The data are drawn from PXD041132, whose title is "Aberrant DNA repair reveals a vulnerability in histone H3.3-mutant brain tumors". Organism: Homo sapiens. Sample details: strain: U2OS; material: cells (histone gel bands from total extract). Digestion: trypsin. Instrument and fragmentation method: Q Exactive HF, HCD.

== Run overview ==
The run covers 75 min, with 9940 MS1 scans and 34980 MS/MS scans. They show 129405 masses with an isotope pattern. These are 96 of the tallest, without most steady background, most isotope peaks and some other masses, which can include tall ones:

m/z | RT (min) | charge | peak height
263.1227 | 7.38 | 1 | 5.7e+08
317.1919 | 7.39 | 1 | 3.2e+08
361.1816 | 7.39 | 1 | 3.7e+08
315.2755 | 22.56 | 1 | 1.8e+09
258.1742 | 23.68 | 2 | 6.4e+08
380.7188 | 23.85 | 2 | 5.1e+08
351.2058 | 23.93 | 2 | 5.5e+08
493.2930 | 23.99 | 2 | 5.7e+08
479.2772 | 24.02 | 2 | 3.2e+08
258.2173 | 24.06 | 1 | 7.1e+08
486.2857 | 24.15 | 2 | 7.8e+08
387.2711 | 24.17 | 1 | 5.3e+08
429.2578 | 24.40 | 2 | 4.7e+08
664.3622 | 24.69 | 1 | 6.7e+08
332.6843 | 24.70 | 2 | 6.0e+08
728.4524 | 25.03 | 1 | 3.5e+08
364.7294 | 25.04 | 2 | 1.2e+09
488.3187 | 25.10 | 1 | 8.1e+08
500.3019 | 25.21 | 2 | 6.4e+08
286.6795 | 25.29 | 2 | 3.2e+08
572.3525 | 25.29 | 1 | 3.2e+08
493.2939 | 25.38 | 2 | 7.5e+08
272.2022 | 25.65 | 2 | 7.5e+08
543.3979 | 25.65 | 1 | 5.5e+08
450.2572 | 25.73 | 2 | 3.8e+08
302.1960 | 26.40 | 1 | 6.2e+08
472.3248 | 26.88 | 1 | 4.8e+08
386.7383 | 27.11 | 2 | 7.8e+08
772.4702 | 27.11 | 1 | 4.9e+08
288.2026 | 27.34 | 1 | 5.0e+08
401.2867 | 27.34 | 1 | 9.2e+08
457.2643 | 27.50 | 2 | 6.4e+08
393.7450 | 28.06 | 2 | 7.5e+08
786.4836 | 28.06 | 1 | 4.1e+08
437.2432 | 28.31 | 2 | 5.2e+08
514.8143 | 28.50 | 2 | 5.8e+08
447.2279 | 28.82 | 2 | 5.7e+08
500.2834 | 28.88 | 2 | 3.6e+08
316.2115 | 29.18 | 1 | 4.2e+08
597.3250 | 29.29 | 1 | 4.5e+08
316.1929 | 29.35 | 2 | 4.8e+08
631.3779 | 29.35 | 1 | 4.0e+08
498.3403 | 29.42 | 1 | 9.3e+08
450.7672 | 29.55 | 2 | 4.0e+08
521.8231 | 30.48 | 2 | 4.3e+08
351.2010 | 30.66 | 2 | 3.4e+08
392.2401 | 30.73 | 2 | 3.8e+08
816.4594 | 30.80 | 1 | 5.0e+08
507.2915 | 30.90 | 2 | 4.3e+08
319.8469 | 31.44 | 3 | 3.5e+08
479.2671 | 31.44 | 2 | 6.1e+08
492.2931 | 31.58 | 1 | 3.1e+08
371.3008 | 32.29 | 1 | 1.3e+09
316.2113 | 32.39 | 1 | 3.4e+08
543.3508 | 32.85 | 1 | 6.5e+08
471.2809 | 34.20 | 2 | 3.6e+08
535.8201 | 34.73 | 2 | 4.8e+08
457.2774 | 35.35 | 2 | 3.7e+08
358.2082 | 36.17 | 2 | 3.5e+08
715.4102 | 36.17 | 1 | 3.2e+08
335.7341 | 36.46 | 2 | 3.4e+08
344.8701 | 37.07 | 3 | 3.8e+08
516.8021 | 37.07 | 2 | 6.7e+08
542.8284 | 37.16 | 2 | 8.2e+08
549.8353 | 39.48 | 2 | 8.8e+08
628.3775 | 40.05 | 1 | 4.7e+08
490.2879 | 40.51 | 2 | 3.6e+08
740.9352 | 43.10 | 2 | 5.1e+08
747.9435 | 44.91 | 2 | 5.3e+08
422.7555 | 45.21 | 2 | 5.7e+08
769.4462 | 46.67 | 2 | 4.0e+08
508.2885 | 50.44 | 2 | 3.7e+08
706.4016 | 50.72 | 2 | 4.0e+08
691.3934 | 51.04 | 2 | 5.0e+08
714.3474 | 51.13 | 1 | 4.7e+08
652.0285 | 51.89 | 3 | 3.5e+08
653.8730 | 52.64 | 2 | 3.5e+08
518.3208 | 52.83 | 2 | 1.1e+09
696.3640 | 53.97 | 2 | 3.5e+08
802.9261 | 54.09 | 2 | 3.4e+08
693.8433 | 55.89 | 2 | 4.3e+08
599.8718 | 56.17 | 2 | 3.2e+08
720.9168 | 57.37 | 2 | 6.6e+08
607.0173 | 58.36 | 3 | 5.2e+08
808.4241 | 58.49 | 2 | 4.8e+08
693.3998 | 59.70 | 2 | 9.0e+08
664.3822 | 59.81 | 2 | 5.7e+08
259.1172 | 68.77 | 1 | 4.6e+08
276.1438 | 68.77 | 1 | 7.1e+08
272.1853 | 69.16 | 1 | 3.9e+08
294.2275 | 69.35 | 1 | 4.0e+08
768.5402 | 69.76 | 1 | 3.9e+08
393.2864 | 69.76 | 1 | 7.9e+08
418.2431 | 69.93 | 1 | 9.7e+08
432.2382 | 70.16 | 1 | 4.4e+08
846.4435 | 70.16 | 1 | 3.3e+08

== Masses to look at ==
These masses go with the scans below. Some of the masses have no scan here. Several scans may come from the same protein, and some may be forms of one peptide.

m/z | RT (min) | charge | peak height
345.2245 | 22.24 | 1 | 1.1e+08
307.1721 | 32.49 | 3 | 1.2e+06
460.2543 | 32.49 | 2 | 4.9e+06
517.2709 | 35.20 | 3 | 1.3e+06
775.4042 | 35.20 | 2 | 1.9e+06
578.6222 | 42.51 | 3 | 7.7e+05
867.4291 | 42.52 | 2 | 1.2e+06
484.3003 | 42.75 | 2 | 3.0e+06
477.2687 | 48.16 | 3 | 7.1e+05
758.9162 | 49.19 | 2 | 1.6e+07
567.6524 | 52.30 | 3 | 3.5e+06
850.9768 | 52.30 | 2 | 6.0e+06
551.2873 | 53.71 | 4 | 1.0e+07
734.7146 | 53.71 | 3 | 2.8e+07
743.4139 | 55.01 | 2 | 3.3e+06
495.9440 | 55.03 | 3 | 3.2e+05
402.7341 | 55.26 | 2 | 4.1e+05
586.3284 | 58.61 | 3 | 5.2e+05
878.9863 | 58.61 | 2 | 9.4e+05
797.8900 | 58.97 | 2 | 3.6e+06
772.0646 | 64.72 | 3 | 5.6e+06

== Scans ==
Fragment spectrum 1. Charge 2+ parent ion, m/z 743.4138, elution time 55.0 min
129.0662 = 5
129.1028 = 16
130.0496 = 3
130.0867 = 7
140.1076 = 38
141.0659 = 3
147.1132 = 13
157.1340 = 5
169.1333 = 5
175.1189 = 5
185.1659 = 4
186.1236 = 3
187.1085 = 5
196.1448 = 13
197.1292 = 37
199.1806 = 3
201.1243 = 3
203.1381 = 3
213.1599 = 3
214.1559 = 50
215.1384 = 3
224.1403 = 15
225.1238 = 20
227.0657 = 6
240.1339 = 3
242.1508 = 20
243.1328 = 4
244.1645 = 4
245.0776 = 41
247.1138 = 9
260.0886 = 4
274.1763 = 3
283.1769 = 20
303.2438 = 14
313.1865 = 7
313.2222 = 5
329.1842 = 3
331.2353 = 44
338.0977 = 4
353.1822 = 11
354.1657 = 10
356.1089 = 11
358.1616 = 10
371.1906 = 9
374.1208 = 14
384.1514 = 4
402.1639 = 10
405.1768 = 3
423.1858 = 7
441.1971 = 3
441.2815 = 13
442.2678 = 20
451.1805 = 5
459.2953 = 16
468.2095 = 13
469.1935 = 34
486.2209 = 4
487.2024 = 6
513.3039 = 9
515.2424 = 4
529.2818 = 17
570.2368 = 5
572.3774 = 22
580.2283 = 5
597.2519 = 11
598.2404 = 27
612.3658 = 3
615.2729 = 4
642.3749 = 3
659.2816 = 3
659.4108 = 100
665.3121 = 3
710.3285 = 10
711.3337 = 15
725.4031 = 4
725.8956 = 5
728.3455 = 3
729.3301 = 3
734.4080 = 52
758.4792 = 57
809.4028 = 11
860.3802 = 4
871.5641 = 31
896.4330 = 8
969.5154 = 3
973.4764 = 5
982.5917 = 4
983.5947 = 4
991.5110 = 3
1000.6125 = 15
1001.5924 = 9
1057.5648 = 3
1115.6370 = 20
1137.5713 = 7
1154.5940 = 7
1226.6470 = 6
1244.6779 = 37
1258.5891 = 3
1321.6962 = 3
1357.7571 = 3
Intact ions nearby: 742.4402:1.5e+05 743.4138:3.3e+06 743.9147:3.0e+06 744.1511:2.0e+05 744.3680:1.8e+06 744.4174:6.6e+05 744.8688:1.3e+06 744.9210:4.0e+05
Marked peaks:
y1 +K: 147.1132
y2 +K[Propionyl]: 331.2353
y3 +Q: 459.2953
y4 +L: 572.3774
y5 +S: 659.4108
y6 +V: 758.4792
y7 +L: 871.5641
y8 +E: 1000.6125
y9 +D: 1115.6370
y10 +E: 1244.6779
y11 +L: 1357.7571
b2 +QL: 242.1508
b3 +E: 371.1906
b4 +D: 486.2209
b6 +EL: 728.3455
y1-H2O: 129.1028
y1-NH3: 130.0867
y2-H2O: 313.2222
y3-H2O: 441.2815
y3-NH3: 442.2678
y8-H2O: 982.5917
b2-H2O: 224.1403
b2-NH3: 225.1238
b3-H2O: 353.1822
b3-NH3: 354.1657
b4-H2O: 468.2095
b4-NH3: 469.1935
b5-H2O: 597.2519
b5-NH3: 598.2404
b7-H2O: 809.4028
b8-H2O: 896.4330
b11-H2O: 1321.6962
a2: 214.1559
p-H2O++: 734.4080
int LV-CO: 185.1659
int VS: 187.1085
int SL: 201.1243
int LV: 213.1599
int LE-CO: 215.1384
int ED-H2O: 227.0657
int LE: 243.1328
int ED: 245.0776
int QK[Propionyl]: 313.1865
int SLQ: 329.1842
int EDE-H2O: 356.1089
int LED: 358.1616
int EDE: 374.1208
int LEDE: 487.2024
int SLQK[Propionyl]: 513.3039
y8-H2O iso1: 983.5947
Leading candidate: QLEDELVSLQK[Propionyl]K (90%)
Source protein: Tropomyosin alpha-1 chain (TPM1, P09493)

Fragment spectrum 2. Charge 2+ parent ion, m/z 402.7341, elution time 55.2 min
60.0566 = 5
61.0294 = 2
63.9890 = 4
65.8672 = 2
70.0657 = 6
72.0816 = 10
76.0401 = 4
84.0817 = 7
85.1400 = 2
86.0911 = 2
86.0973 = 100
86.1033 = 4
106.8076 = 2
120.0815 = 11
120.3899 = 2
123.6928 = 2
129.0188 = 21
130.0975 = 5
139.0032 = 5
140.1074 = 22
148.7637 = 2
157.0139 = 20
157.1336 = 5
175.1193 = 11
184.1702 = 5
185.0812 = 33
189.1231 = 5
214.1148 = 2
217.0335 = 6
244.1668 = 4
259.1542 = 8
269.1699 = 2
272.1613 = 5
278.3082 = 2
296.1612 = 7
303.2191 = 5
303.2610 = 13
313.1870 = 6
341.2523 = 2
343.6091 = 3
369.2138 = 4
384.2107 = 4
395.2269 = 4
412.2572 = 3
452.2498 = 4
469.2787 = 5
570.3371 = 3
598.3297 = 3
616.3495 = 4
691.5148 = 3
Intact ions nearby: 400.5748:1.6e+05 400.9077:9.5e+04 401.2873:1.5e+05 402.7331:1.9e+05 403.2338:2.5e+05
Marked peaks:
y1 +G: 76.0401
y2 +L: 189.1231
b2 +QK[Propionyl]: 313.1870
b3 +V: 412.2572
b4 +G: 469.2787
b5 +F: 616.3495
b2-NH3: 296.1612
b3-NH3: 395.2269
b4-NH3: 452.2498
b5-H2O: 598.3297
V immonium: 72.0816
L/I immonium: 86.0973
F immonium: 120.0815
Leading candidate: QK[Propionyl]VGFLG (70%) or another sequence or form (30%)
Source protein: Exosome complex component RRP42 (EXOSC7, Q15024), if the peptide is right

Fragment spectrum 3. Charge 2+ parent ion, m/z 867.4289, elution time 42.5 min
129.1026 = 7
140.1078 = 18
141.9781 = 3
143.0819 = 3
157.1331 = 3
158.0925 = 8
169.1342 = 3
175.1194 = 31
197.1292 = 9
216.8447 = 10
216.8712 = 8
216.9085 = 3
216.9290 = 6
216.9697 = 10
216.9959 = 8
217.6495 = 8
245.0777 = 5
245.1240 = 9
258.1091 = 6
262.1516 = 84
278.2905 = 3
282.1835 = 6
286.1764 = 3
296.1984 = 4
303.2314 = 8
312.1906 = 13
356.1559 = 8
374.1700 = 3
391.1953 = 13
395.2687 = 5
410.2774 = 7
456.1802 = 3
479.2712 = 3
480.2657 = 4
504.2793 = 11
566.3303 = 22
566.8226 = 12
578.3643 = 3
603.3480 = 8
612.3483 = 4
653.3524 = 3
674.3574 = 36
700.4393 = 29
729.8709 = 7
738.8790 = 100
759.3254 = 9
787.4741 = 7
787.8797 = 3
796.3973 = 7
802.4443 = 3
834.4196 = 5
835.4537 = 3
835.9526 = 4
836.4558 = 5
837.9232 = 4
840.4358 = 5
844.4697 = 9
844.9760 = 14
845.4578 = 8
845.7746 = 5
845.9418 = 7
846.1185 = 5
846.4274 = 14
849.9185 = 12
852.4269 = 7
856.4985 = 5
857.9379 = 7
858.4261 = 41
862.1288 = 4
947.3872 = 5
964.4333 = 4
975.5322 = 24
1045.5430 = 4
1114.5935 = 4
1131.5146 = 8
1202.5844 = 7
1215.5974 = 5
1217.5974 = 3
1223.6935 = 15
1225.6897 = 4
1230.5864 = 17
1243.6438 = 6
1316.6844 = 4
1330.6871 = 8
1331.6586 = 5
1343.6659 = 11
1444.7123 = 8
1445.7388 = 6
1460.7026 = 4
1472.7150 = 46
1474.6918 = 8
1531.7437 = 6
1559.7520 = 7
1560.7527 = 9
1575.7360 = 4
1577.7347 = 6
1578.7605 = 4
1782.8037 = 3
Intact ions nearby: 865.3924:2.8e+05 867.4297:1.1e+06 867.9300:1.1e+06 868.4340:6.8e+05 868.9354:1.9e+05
Marked peaks:
y1 +R: 175.1194
y2 +S: 262.1516
y3 +E: 391.1953
y4 +I: 504.2793
y5 +V: 603.3480
y6 +K[Propionyl]: 787.4741
y8 +GM: 975.5322
y11++ +SER: 674.3574
y12++ +E: 738.8790
y13++ +D: 796.3973
b2 +AA: 143.0819
b3 +D: 258.1091
b7: 759.3254
b9 +GM: 947.3872
b10 +K[Propionyl]: 1131.5146
b11 +V: 1230.5864
b12 +I: 1343.6659
b13 +E: 1472.7150
b14 +S: 1559.7520
y1-NH3: 158.0925
y2-NH3: 245.1240
y3-NH3: 374.1700
y10-NH3: 1243.6438
y11-NH3: 1330.6871
y12-H2O++: 729.8709
y13-NH3++: 787.8797
a11: 1202.5844
a13: 1444.7123
a14: 1531.7437
p-H2O++: 858.4261
int DE: 245.0777
b14 iso1: 1560.7527
Leading candidate: AADESERGMK[Propionyl]VIESR (90%)
Source protein: Tropomyosin alpha-1 chain (TPM1, P09493)

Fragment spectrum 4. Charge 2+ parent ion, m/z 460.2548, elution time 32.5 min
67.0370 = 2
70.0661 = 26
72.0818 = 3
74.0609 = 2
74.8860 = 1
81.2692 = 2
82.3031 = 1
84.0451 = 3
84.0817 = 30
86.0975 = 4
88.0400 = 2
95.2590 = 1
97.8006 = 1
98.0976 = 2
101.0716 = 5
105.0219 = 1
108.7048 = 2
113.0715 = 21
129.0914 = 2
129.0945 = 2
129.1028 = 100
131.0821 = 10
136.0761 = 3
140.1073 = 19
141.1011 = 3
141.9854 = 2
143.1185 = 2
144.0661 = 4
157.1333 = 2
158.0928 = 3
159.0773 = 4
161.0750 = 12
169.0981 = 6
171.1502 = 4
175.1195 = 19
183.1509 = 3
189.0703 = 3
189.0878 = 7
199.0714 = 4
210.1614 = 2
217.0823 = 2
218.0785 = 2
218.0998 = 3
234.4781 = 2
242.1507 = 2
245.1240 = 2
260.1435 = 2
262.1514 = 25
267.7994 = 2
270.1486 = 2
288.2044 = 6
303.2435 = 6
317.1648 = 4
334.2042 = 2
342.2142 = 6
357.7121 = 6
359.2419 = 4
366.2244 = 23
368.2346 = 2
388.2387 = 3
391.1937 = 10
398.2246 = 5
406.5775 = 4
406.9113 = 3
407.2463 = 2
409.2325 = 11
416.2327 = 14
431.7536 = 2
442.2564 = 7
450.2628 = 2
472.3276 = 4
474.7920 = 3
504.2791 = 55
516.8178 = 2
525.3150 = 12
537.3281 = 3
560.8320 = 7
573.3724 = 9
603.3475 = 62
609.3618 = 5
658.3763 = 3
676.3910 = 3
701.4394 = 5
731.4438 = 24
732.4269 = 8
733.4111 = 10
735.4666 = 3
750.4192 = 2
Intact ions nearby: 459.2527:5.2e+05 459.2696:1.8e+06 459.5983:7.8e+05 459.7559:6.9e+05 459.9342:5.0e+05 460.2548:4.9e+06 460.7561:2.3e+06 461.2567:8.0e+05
Relative to scan 3, the neutral mass is about 814.35 Da lighter. The peaks in common include scan 3's y1, y2, y3, y4 and y5. Shifted by that mass: that scan's b10 to 317.1648 (b3 here), b11 to 416.2327 (b4 here).
Marked peaks:
y1 +R: 175.1195
y2 +S: 262.1514
y3 +E: 391.1937
y4 +I: 504.2791
y5 +V: 603.3475
y6 +K: 731.4438
y6++: 366.2244
b2 +GM: 189.0703
b3 +K: 317.1648
b4 +V: 416.2327
y1-NH3: 158.0928
y2-NH3: 245.1240
y6-NH3++: 357.7121
b4-H2O: 398.2246
a2: 161.0750
a4: 388.2387
V immonium: 72.0818
E-H2O immonium: 84.0451
K-NH3 immonium: 84.0817
L/I immonium: 86.0975
Leading candidate: GMKVIESR (99%)
Source protein: Tropomyosin alpha-1 chain (TPM1, P09493)

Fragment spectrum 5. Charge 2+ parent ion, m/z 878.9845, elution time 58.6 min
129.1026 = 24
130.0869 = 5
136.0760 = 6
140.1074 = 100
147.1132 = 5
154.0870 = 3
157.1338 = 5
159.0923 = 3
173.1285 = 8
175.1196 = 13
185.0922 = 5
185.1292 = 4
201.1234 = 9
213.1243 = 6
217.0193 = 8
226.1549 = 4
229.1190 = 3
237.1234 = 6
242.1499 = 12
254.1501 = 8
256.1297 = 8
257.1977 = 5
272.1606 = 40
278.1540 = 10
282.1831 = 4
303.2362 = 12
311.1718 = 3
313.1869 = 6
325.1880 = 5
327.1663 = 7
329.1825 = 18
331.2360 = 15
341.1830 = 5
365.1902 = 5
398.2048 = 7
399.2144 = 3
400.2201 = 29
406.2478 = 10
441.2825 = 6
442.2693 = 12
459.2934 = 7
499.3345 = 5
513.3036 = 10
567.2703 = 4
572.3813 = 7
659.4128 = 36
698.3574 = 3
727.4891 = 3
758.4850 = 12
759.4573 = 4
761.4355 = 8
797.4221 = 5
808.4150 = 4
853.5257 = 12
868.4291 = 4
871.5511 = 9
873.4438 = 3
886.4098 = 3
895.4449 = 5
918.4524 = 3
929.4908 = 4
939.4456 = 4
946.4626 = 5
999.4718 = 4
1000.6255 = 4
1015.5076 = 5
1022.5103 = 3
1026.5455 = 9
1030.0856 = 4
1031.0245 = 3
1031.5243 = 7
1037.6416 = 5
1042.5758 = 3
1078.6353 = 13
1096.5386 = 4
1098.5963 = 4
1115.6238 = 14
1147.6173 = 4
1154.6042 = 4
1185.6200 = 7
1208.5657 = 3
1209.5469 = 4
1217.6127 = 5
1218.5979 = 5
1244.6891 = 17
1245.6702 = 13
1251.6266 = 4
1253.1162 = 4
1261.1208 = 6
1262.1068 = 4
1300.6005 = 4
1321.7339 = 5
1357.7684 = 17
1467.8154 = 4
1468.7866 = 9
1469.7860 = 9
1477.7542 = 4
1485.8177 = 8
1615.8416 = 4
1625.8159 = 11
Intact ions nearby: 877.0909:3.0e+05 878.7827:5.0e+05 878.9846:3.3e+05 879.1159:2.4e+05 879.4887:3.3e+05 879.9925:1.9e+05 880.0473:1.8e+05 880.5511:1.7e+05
Against scan 1, the neutral mass is about 271.14 Da heavier. Recurring here: that scan's y3, y4, y5, y6, y7, y9, y10 and y11. Moved by the same mass: that scan's b2 to 513.3036 (b4 here).
Marked peaks:
y1 +K: 147.1132
y2 +K[Propionyl]: 331.2360
y3 +Q: 459.2934
y4 +L: 572.3813
y5 +S: 659.4128
y6 +V: 758.4850
y7 +L: 871.5511
y9 +DE: 1115.6238
y10 +E: 1244.6891
y11 +L: 1357.7684
y12 +Q: 1485.8177
b2 +SK[Propionyl]: 272.1606
b3 +Q: 400.2201
b4 +L: 513.3036
b7 +EDE: 886.4098
b10 +LVS: 1185.6200
y1-H2O: 129.1026
y1-NH3: 130.0869
y3-H2O: 441.2825
y3-NH3: 442.2693
y9-NH3: 1098.5963
y12-H2O: 1467.8154
y12-NH3: 1468.7866
b2-H2O: 254.1501
b13-NH3++: 797.4221
int SLQ-H2O: 311.1718
int SLQ: 329.1825
y12-NH3 iso1: 1469.7860
Leading candidate: SK[Propionyl]QLEDELVSLQK[Propionyl]K (90%)
Source protein: Tropomyosin alpha-1 chain (TPM1, P09493)

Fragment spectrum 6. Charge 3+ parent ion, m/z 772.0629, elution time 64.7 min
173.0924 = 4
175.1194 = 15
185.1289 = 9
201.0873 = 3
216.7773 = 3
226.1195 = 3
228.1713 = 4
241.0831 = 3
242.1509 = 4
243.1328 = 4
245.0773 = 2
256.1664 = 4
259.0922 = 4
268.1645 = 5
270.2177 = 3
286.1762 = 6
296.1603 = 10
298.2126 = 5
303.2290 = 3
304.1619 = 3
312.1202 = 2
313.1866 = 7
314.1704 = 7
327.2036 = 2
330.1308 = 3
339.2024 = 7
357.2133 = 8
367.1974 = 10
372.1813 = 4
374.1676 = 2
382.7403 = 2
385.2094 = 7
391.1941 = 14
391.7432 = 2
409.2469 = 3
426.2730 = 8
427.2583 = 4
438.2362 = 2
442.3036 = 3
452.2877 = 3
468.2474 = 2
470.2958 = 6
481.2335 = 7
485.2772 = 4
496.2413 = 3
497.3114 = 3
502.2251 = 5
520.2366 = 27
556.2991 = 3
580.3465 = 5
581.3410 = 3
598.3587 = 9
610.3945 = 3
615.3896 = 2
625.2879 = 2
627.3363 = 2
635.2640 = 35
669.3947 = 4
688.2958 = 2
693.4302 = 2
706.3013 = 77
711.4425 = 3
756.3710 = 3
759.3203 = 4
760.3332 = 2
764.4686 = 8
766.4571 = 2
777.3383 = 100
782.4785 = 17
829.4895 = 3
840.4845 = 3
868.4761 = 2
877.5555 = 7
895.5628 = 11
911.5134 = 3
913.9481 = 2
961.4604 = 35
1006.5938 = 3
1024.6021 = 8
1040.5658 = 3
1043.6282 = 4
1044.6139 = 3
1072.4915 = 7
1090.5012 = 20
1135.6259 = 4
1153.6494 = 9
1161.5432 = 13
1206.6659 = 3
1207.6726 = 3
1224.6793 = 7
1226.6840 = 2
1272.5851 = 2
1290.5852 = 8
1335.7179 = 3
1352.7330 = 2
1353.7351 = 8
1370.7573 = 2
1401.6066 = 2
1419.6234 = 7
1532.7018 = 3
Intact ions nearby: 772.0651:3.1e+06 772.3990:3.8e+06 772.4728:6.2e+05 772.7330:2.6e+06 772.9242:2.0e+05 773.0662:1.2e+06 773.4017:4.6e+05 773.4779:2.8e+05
Marked peaks:
y1 +R: 175.1194
y2 +E: 304.1619
y3 +S: 391.1941
y4 +E: 520.2366
y5 +D: 635.2640
y6 +A: 706.3013
y7 +A: 777.3383
y8 +K[Propionyl]: 961.4604
y8++: 481.2335
y9 +E: 1090.5012
y10 +A: 1161.5432
y11 +E: 1290.5852
y12 +E: 1419.6234
y13 +L: 1532.7018
b2 +LA: 185.1289
b3 +T: 286.1762
b4 +A: 357.2133
b5 +L: 470.2958
b6 +Q: 598.3587
b7 +K[Propionyl]: 782.4785
b7++: 391.7432
b8 +L: 895.5628
b9 +E: 1024.6021
b10 +E: 1153.6494
b11 +A: 1224.6793
b12 +E: 1353.7351
y3-NH3: 374.1676
y4-H2O: 502.2251
y6-H2O: 688.2958
y7-H2O: 759.3203
y9-H2O: 1072.4915
y12-H2O: 1401.6066
y15-H2O++: 913.9481
b3-H2O: 268.1645
b4-H2O: 339.2024
b5-H2O: 452.2877
b6-H2O: 580.3465
b7-H2O: 764.4686
b7-H2O++: 382.7403
b8-H2O: 877.5555
b9-H2O: 1006.5938
b11-H2O: 1206.6659
b12-H2O: 1335.7179
a5: 442.3036
int AT: 173.0924
int EA: 201.0873
int K[Propionyl]A-CO: 228.1713
int EE-H2O: 241.0831
int LQ: 242.1509
int LE: 243.1328
int DE: 245.0773
int K[Propionyl]A: 256.1664
int EE: 259.0922
int K[Propionyl]L-CO: 270.2177
int EK[Propionyl]-H2O: 296.1603
int K[Propionyl]L: 298.2126
int EEA-H2O: 312.1202
int QK[Propionyl]: 313.1866
int EK[Propionyl]: 314.1704
int K[Propionyl]AA: 327.2036
int EEA: 330.1308
int AEK[Propionyl]-H2O: 367.1974
int AEK[Propionyl]: 385.2094
int K[Propionyl]LE-H2O: 409.2469
int LQK[Propionyl]: 426.2730
int K[Propionyl]LE: 427.2583
int ALQK[Propionyl]: 497.3114
int K[Propionyl]LEE: 556.2991
b11-H2O iso1: 1207.6726
Leading candidate: LATALQK[Propionyl]LEEAEK[Propionyl]AADESER (90%)
Source protein: Tropomyosin alpha-1 chain (TPM1, P09493) (or a close relative)

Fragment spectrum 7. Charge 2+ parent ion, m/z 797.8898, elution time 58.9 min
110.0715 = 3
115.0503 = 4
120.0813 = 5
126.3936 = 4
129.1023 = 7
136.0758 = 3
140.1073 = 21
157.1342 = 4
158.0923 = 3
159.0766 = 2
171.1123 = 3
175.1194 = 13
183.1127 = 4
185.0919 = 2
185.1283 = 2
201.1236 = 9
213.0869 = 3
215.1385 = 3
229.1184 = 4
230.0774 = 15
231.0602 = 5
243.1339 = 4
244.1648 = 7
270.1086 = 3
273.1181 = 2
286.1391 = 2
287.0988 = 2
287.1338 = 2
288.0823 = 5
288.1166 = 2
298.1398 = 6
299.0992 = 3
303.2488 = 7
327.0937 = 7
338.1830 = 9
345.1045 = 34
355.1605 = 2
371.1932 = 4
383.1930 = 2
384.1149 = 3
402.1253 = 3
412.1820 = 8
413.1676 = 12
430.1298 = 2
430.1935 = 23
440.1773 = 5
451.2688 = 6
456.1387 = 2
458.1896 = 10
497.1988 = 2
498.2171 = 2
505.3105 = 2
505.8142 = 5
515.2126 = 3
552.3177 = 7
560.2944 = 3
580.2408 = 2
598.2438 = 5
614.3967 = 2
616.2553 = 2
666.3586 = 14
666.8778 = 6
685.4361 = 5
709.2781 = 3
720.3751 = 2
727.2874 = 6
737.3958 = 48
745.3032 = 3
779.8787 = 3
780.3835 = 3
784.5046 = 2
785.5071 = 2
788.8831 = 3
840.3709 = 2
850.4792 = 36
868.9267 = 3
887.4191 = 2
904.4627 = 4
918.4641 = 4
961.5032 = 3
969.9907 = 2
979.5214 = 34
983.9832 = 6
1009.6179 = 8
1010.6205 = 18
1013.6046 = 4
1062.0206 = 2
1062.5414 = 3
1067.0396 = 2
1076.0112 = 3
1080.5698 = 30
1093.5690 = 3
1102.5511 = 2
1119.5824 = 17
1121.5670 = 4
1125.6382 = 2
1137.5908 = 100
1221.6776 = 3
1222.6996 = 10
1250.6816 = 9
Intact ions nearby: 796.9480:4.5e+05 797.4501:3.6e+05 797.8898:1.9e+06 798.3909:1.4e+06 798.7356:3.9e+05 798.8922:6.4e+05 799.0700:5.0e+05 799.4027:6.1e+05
Marked peaks:
y1 +R: 175.1194
y2 +Y: 338.1830
y3 +L: 451.2688
y4 +T: 552.3177
y5 +N: 666.3586
y6 +A: 737.3958
y7 +I: 850.4792
y8 +E: 979.5214
y9 +T: 1080.5698
y10 +G: 1137.5908
y11 +L: 1250.6816
b2 +GG: 115.0503
b3 +D: 230.0774
b4 +D: 345.1045
b5 +L: 458.1896
b6 +G: 515.2126
b7 +T: 616.2553
b8 +E: 745.3032
y1-NH3: 158.0923
y6-NH3: 720.3751
y8-H2O: 961.5032
y10-H2O: 1119.5824
y10-H2O++: 560.2944
b4-H2O: 327.0937
b5-H2O: 440.1773
b6-H2O: 497.1988
b7-H2O: 598.2438
b8-H2O: 727.2874
b9-H2O: 840.3709
a5: 430.1935
p-H2O++: 788.8831
int IA-CO: 157.1342
int GT: 159.0766
int LG: 171.1123
int IA: 185.1283
int DL-CO: 201.1236
int TL: 215.1385
int DL: 229.1184
int DD: 231.0602
int EI: 243.1339
int DLG: 286.1391
int ANT: 287.1338
int GDD: 288.0823
Y immonium: 136.0758
Leading candidate: GGDDLGTEIANTLYR (99%)
Source protein: Exosome complex component RRP42 (EXOSC7, Q15024)

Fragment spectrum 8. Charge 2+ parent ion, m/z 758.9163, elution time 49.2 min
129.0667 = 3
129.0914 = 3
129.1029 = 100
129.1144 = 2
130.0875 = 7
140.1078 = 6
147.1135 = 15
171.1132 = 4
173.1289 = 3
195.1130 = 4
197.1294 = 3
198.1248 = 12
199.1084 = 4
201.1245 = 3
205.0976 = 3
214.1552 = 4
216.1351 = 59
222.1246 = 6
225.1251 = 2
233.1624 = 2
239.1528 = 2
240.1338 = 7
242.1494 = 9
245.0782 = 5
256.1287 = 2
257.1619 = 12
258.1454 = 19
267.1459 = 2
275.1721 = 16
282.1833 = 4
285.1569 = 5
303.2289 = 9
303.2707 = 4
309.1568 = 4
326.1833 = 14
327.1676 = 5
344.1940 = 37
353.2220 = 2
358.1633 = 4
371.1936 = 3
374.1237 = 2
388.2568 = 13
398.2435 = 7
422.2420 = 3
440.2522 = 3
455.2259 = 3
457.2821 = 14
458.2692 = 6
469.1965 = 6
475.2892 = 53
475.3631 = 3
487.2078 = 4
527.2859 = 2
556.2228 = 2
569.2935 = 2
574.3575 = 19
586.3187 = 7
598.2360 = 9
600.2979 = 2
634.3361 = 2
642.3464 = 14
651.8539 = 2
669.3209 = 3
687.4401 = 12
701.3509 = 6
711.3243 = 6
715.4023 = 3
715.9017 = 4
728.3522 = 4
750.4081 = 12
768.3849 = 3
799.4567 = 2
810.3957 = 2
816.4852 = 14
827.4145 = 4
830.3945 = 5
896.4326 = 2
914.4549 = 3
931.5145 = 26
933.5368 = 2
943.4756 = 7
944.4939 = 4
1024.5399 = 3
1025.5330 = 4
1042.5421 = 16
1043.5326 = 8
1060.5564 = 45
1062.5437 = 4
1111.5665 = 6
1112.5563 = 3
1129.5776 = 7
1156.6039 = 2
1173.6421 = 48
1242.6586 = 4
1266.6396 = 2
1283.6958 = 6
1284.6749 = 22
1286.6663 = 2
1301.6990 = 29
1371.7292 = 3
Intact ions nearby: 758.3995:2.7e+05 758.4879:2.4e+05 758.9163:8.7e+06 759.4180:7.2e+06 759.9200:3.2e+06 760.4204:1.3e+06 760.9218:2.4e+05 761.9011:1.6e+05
Marked peaks:
y1 +K: 147.1135
y2 +Q: 275.1721
y3 +L: 388.2568
y4 +S: 475.2892
y5 +V: 574.3575
y6 +L: 687.4401
y7 +E: 816.4852
y8 +D: 931.5145
y9 +E: 1060.5564
y10 +L: 1173.6421
y11 +Q: 1301.6990
y12++ +K: 715.4023
b2 +SK: 216.1351
b3 +Q: 344.1940
b4 +L: 457.2821
b5 +E: 586.3187
b6 +D: 701.3509
b7 +E: 830.3945
b8 +L: 943.4756
b9 +V: 1042.5421
b10 +S: 1129.5776
b11 +L: 1242.6586
y1-H2O: 129.1029
y1-NH3: 130.0875
y2-H2O: 257.1619
y2-NH3: 258.1454
y7-NH3: 799.4567
y9-NH3: 1043.5326
y10-NH3: 1156.6039
y11-H2O: 1283.6958
y11-NH3: 1284.6749
y11-H2O++: 642.3464
b2-H2O: 198.1248
b2-NH3: 199.1084
b3-H2O: 326.1833
b3-NH3: 327.1676
b4-NH3: 440.2522
b5-NH3: 569.2935
b9-H2O: 1024.5399
b10-H2O: 1111.5665
b10-NH3: 1112.5563
p-NH3++: 750.4081
int SL-CO: 173.1289
int SL: 201.1245
int QL-CO: 214.1552
int QL: 242.1494
int ED: 245.0782
int LED: 358.1633
int QLE: 371.1936
int EDE: 374.1237
int LEDE: 487.2078
y12++ iso1: 715.9017
Leading candidate: SKQLEDELVSLQK (99%)
Source protein: Tropomyosin alpha-1 chain (TPM1, P09493)

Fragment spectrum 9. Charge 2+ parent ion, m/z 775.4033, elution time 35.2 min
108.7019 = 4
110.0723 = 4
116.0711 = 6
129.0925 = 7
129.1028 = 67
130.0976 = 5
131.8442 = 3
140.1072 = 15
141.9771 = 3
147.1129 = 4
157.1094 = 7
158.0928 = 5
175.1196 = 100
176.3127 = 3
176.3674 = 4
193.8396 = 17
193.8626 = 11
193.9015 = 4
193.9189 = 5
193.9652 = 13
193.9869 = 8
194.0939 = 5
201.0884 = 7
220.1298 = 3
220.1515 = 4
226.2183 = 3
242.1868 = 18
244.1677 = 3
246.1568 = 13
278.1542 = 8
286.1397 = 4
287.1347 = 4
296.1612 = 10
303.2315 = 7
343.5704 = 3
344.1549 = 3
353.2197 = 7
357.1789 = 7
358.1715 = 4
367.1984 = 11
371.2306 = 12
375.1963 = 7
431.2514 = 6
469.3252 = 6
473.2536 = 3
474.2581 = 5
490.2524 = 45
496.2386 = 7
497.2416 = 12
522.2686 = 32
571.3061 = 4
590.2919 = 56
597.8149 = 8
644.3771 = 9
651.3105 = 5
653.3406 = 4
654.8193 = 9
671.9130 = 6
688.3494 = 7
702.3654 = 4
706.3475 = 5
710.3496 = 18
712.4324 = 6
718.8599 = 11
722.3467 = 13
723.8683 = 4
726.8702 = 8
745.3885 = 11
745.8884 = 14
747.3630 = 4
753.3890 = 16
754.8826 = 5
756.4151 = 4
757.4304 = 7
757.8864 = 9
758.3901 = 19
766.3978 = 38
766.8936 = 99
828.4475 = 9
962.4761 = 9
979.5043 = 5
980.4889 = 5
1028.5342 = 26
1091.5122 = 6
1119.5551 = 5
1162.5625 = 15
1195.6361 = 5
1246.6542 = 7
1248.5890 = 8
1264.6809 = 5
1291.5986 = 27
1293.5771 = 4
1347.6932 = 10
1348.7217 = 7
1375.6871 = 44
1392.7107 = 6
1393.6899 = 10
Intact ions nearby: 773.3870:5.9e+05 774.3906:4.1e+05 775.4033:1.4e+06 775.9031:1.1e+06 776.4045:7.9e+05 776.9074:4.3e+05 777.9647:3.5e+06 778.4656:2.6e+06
Marked peaks:
y1 +R: 175.1196
y3 +AE: 375.1963
y4 +F: 522.2686
y5 +E: 651.3105
y6 +A: 722.3467
y8 +TR: 979.5043
y8++: 490.2524
y10++ +AE: 590.2919
y11++ +E: 654.8193
y12++ +K: 718.8599
b2 +LK: 242.1868
b3 +E: 371.2306
b5 +AE: 571.3061
b7 +TR: 828.4475
b9 +AE: 1028.5342
b11 +FA: 1246.6542
b12 +E: 1375.6871
b12++: 688.3494
y1-H2O: 157.1094
y1-NH3: 158.0928
y2-NH3: 287.1347
y3-NH3: 358.1715
y8-NH3: 962.4761
y9-NH3: 1091.5122
y10-NH3: 1162.5625
y11-NH3: 1291.5986
y12-NH3++: 710.3496
b3-H2O: 353.2197
a12: 1347.6932
p-H2O++: 766.3978
p-NH3++: 766.8936
int EA: 201.0884
Leading candidate: LKEAETRAEFAER (99%)
Source protein: Tropomyosin alpha-1 chain (TPM1, P09493) (or a close relative)

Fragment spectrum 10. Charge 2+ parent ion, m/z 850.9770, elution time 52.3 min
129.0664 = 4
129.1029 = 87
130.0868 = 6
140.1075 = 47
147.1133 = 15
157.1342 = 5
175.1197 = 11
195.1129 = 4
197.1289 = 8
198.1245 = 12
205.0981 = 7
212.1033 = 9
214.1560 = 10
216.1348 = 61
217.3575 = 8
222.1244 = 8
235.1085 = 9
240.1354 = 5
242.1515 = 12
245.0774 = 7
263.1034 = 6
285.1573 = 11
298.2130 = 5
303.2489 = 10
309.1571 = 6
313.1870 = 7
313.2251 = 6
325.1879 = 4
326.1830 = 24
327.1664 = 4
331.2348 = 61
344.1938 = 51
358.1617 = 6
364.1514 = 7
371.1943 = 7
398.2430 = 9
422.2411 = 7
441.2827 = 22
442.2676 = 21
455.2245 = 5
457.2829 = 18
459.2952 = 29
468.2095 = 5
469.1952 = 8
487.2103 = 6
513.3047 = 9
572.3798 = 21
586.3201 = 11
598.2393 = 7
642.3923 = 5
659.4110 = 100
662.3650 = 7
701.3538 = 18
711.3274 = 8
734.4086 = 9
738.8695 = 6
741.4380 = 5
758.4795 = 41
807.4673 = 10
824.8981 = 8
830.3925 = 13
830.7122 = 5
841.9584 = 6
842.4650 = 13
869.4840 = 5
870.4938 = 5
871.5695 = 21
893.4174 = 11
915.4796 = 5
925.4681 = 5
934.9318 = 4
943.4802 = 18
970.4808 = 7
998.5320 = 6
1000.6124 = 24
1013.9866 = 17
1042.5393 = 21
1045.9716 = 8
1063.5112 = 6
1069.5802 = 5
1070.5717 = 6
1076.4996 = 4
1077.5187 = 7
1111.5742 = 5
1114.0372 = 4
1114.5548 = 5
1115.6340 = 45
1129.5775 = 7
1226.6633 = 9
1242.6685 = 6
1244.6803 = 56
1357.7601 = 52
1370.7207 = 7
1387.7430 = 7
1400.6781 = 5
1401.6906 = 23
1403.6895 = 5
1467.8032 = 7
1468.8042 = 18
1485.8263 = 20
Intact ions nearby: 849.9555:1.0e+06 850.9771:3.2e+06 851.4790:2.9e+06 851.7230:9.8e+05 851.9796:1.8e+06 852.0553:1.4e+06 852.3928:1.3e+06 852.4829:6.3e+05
Against scan 5, the neutral mass is about 56.02 Da lighter. Recurring here: scan 5's y4, y5, y6, y7, y9, y10, y11 and y12. Shifted by that mass: scan 5's b4 to 457.2829, b7 to 830.3925.
Marked peaks:
y1 +K: 147.1133
y2 +K[Propionyl]: 331.2348
y3 +Q: 459.2952
y4 +L: 572.3798
y5 +S: 659.4110
y6 +V: 758.4795
y7 +L: 871.5695
y8 +E: 1000.6124
y9 +D: 1115.6340
y10 +E: 1244.6803
y11 +L: 1357.7601
y12 +Q: 1485.8263
y13++ +K: 807.4673
b2 +SK: 216.1348
b3 +Q: 344.1938
b4 +L: 457.2829
b5 +E: 586.3201
b6 +D: 701.3538
b7 +E: 830.3925
b8 +L: 943.4802
b9 +V: 1042.5393
b10 +S: 1129.5775
b11 +L: 1242.6685
b12 +Q: 1370.7207
y1-H2O: 129.1029
y1-NH3: 130.0868
y2-H2O: 313.2251
y3-H2O: 441.2827
y3-NH3: 442.2676
y5-NH3: 642.3923
y10-H2O: 1226.6633
y12-H2O: 1467.8032
y12-NH3: 1468.8042
y12-H2O++: 734.4086
b2-H2O: 198.1245
b3-H2O: 326.1830
b3-NH3: 327.1664
b8-H2O: 925.4681
b10-H2O: 1111.5742
a8: 915.4796
p-NH3++: 842.4650
int QL-CO: 214.1560
int QL: 242.1515
int ED: 245.0774
int QK[Propionyl]: 313.1870
int LED: 358.1617
int QLE: 371.1943
int SLQK[Propionyl]: 513.3047
Leading candidate: SKQLEDELVSLQK[Propionyl]K (90%)
Source protein: Tropomyosin alpha-1 chain (TPM1, P09493)

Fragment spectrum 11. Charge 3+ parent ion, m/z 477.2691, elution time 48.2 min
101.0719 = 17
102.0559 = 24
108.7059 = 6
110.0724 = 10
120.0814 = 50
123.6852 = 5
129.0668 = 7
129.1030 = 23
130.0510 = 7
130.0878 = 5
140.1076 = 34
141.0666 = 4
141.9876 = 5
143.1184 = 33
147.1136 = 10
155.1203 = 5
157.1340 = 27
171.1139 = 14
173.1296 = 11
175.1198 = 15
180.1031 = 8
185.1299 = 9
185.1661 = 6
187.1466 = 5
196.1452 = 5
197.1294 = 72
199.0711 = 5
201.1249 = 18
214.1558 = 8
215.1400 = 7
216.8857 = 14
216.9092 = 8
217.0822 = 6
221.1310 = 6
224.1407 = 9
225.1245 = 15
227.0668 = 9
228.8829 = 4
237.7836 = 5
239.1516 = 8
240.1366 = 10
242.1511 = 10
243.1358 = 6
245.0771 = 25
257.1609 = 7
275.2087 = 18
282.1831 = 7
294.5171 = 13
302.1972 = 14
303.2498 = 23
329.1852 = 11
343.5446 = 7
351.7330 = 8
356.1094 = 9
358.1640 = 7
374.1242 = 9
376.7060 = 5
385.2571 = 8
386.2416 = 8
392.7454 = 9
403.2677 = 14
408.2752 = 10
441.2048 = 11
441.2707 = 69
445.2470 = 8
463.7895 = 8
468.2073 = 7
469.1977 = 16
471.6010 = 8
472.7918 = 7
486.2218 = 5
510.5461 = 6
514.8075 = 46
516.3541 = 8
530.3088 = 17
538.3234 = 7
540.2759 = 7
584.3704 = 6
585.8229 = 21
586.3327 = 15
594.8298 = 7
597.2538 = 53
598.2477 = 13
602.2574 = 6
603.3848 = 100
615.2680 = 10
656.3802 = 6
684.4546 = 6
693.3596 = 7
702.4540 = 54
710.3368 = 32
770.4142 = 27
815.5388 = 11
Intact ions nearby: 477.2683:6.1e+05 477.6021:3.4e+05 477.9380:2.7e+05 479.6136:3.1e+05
Compared with scan 1, the neutral mass is about 56.03 Da lighter. Recurring here: that scan's b2, b4 and y1. Shifted by that mass: that scan's y2 to 275.2087, y3 to 403.2677, y4 to 516.3541, y5 to 603.3848, y6 to 702.4540.
Marked peaks:
y1 +K: 147.1136
y2 +K: 275.2087
y3 +Q: 403.2677
y4 +L: 516.3541
y5 +S: 603.3848
y5++: 302.1972
y6 +V: 702.4540
y6++: 351.7330
y7 +L: 815.5388
y7++: 408.2752
y8++ +E: 472.7918
y9++ +D: 530.3088
y10++ +E: 594.8298
b2 +QL: 242.1511
b4 +ED: 486.2218
b5 +E: 615.2680
y1-H2O: 129.1030
y1-NH3: 130.0878
y3-H2O: 385.2571
y3-NH3: 386.2416
y8-H2O++: 463.7895
y10-H2O++: 585.8229
b2-H2O: 224.1407
b2-NH3: 225.1245
b4-H2O: 468.2073
b4-NH3: 469.1977
b5-H2O: 597.2538
b6-H2O: 710.3368
a1: 101.0719
a2: 214.1558
int SLQ: 329.1852
int EDE-H2O: 356.1094
int LED: 358.1640
int EDE: 374.1242
E immonium: 102.0559
Leading candidate: QLEDELVSLQKK (99%)
Source protein: Tropomyosin alpha-1 chain (TPM1, P09493)

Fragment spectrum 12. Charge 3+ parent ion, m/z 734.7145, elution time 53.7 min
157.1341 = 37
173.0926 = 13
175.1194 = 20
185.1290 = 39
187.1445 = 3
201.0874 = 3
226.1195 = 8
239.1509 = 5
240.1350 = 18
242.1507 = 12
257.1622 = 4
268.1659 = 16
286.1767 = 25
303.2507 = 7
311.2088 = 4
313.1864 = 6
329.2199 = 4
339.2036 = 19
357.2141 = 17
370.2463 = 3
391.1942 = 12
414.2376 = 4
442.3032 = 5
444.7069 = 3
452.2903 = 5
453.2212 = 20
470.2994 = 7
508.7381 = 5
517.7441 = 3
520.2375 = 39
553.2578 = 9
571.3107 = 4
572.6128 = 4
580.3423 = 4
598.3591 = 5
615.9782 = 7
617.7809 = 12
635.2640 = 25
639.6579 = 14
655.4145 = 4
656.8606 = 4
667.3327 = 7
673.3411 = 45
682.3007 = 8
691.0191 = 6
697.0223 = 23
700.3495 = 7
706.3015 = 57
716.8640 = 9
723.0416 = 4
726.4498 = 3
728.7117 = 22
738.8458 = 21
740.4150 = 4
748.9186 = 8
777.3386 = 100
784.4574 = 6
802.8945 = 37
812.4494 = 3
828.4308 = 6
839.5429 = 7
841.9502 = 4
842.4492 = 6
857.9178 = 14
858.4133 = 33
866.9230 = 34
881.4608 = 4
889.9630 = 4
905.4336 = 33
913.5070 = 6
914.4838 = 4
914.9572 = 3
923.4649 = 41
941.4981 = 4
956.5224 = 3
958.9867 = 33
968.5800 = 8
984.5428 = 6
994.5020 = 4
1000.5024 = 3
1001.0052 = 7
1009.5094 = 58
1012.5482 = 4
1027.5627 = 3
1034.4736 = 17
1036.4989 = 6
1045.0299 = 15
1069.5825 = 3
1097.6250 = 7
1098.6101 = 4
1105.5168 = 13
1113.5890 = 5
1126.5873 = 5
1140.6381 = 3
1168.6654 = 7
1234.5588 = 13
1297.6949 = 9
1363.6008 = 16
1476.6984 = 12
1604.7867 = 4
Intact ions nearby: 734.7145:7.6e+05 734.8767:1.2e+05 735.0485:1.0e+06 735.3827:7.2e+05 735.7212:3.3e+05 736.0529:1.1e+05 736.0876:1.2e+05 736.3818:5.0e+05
Against scan 6, this peptide measures about 112.05 Da lighter. The peaks in common include that scan's b5, b6, y1, y3, y4, y5, y6 and y7.
Marked peaks:
y1 +R: 175.1194
y3 +SE: 391.1942
y4 +E: 520.2375
y5 +D: 635.2640
y6 +A: 706.3015
y7 +A: 777.3386
y8 +K: 905.4336
y8++: 453.2212
y9 +E: 1034.4736
y9++: 517.7441
y10 +A: 1105.5168
y10++: 553.2578
y11 +E: 1234.5588
y11++: 617.7809
y12 +E: 1363.6008
y12++: 682.3007
y13 +L: 1476.6984
y13++: 738.8458
y14 +K: 1604.7867
y14++: 802.8945
y15++ +Q: 866.9230
y16++ +L: 923.4649
y17++ +A: 958.9867
y17+++: 639.6579
y18++ +T: 1009.5094
y18+++: 673.3411
y19++ +A: 1045.0299
y19+++: 697.0223
b2 +LA: 185.1290
b3 +T: 286.1767
b4 +A: 357.2141
b5 +L: 470.2994
b6 +Q: 598.3591
b7 +K: 726.4498
b8 +L: 839.5429
b9 +E: 968.5800
b10 +E: 1097.6250
b11 +A: 1168.6654
b12 +E: 1297.6949
b14++ +KA: 748.9186
b16++ +AD: 841.9502
y8-NH3++: 444.7069
y9-H2O++: 508.7381
y15-H2O++: 857.9178
y15-NH3++: 858.4133
y16-NH3++: 914.9572
y18-H2O++: 1000.5024
y18-NH3++: 1001.0052
b3-H2O: 268.1659
b4-H2O: 339.2036
b5-H2O: 452.2903
b6-H2O: 580.3423
b14-NH3++: 740.4150
a2: 157.1341
a4: 329.2199
a5: 442.3032
p-H2O+++: 728.7117
int AT: 173.0926
int EA: 201.0874
int LQ: 242.1507
int QK: 257.1622
int ALQ: 313.1864
int LQK: 370.2463
int TALQ: 414.2376
b16++ iso1: 842.4492
Leading candidate: LATALQKLEEAEKAADESER (99%)
Source protein: Tropomyosin alpha-1 chain (TPM1, P09493) (or a close relative)

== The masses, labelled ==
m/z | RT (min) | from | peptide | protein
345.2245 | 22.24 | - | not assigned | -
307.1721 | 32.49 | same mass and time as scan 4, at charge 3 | GMKVIESR | TPM1
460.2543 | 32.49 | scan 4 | GMKVIESR | TPM1
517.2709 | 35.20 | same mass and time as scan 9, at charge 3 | LKEAETRAEFAER | TPM1 (or a close relative)
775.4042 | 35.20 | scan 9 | LKEAETRAEFAER | TPM1 (or a close relative)
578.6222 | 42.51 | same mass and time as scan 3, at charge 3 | AADESERGMK[Propionyl]VIESR | TPM1
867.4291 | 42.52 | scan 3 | AADESERGMK[Propionyl]VIESR | TPM1
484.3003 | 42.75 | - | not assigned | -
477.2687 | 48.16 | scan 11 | QLEDELVSLQKK | TPM1
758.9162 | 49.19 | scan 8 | SKQLEDELVSLQK | TPM1
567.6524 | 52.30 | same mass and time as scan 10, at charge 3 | SKQLEDELVSLQK[Propionyl]K | TPM1
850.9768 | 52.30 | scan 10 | SKQLEDELVSLQK[Propionyl]K | TPM1
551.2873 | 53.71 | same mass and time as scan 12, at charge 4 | LATALQKLEEAEKAADESER | TPM1 (or a close relative)
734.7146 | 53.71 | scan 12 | LATALQKLEEAEKAADESER | TPM1 (or a close relative)
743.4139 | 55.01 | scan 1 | QLEDELVSLQK[Propionyl]K | TPM1
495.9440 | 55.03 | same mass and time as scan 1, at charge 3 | QLEDELVSLQK[Propionyl]K | TPM1
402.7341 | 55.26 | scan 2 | QK[Propionyl]VGFLG (uncertain) | EXOSC7, if the peptide is right
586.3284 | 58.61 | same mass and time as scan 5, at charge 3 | SK[Propionyl]QLEDELVSLQK[Propionyl]K | TPM1
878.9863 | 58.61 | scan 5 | SK[Propionyl]QLEDELVSLQK[Propionyl]K | TPM1
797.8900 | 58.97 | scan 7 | GGDDLGTEIANTLYR | EXOSC7
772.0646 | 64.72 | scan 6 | LATALQK[Propionyl]LEEAEK[Propionyl]AADESER | TPM1 (or a close relative)

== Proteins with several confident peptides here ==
- Scans 1, 3, 4, 5, 6, 8, 9, 10, 11 and 12: 7 peptides of Tropomyosin alpha-1 chain (TPM1, P09493). These scans cover residues 36-49, 106-133 and 232-244 of its 284 residues. 2 of the peptides could also come from a close relative.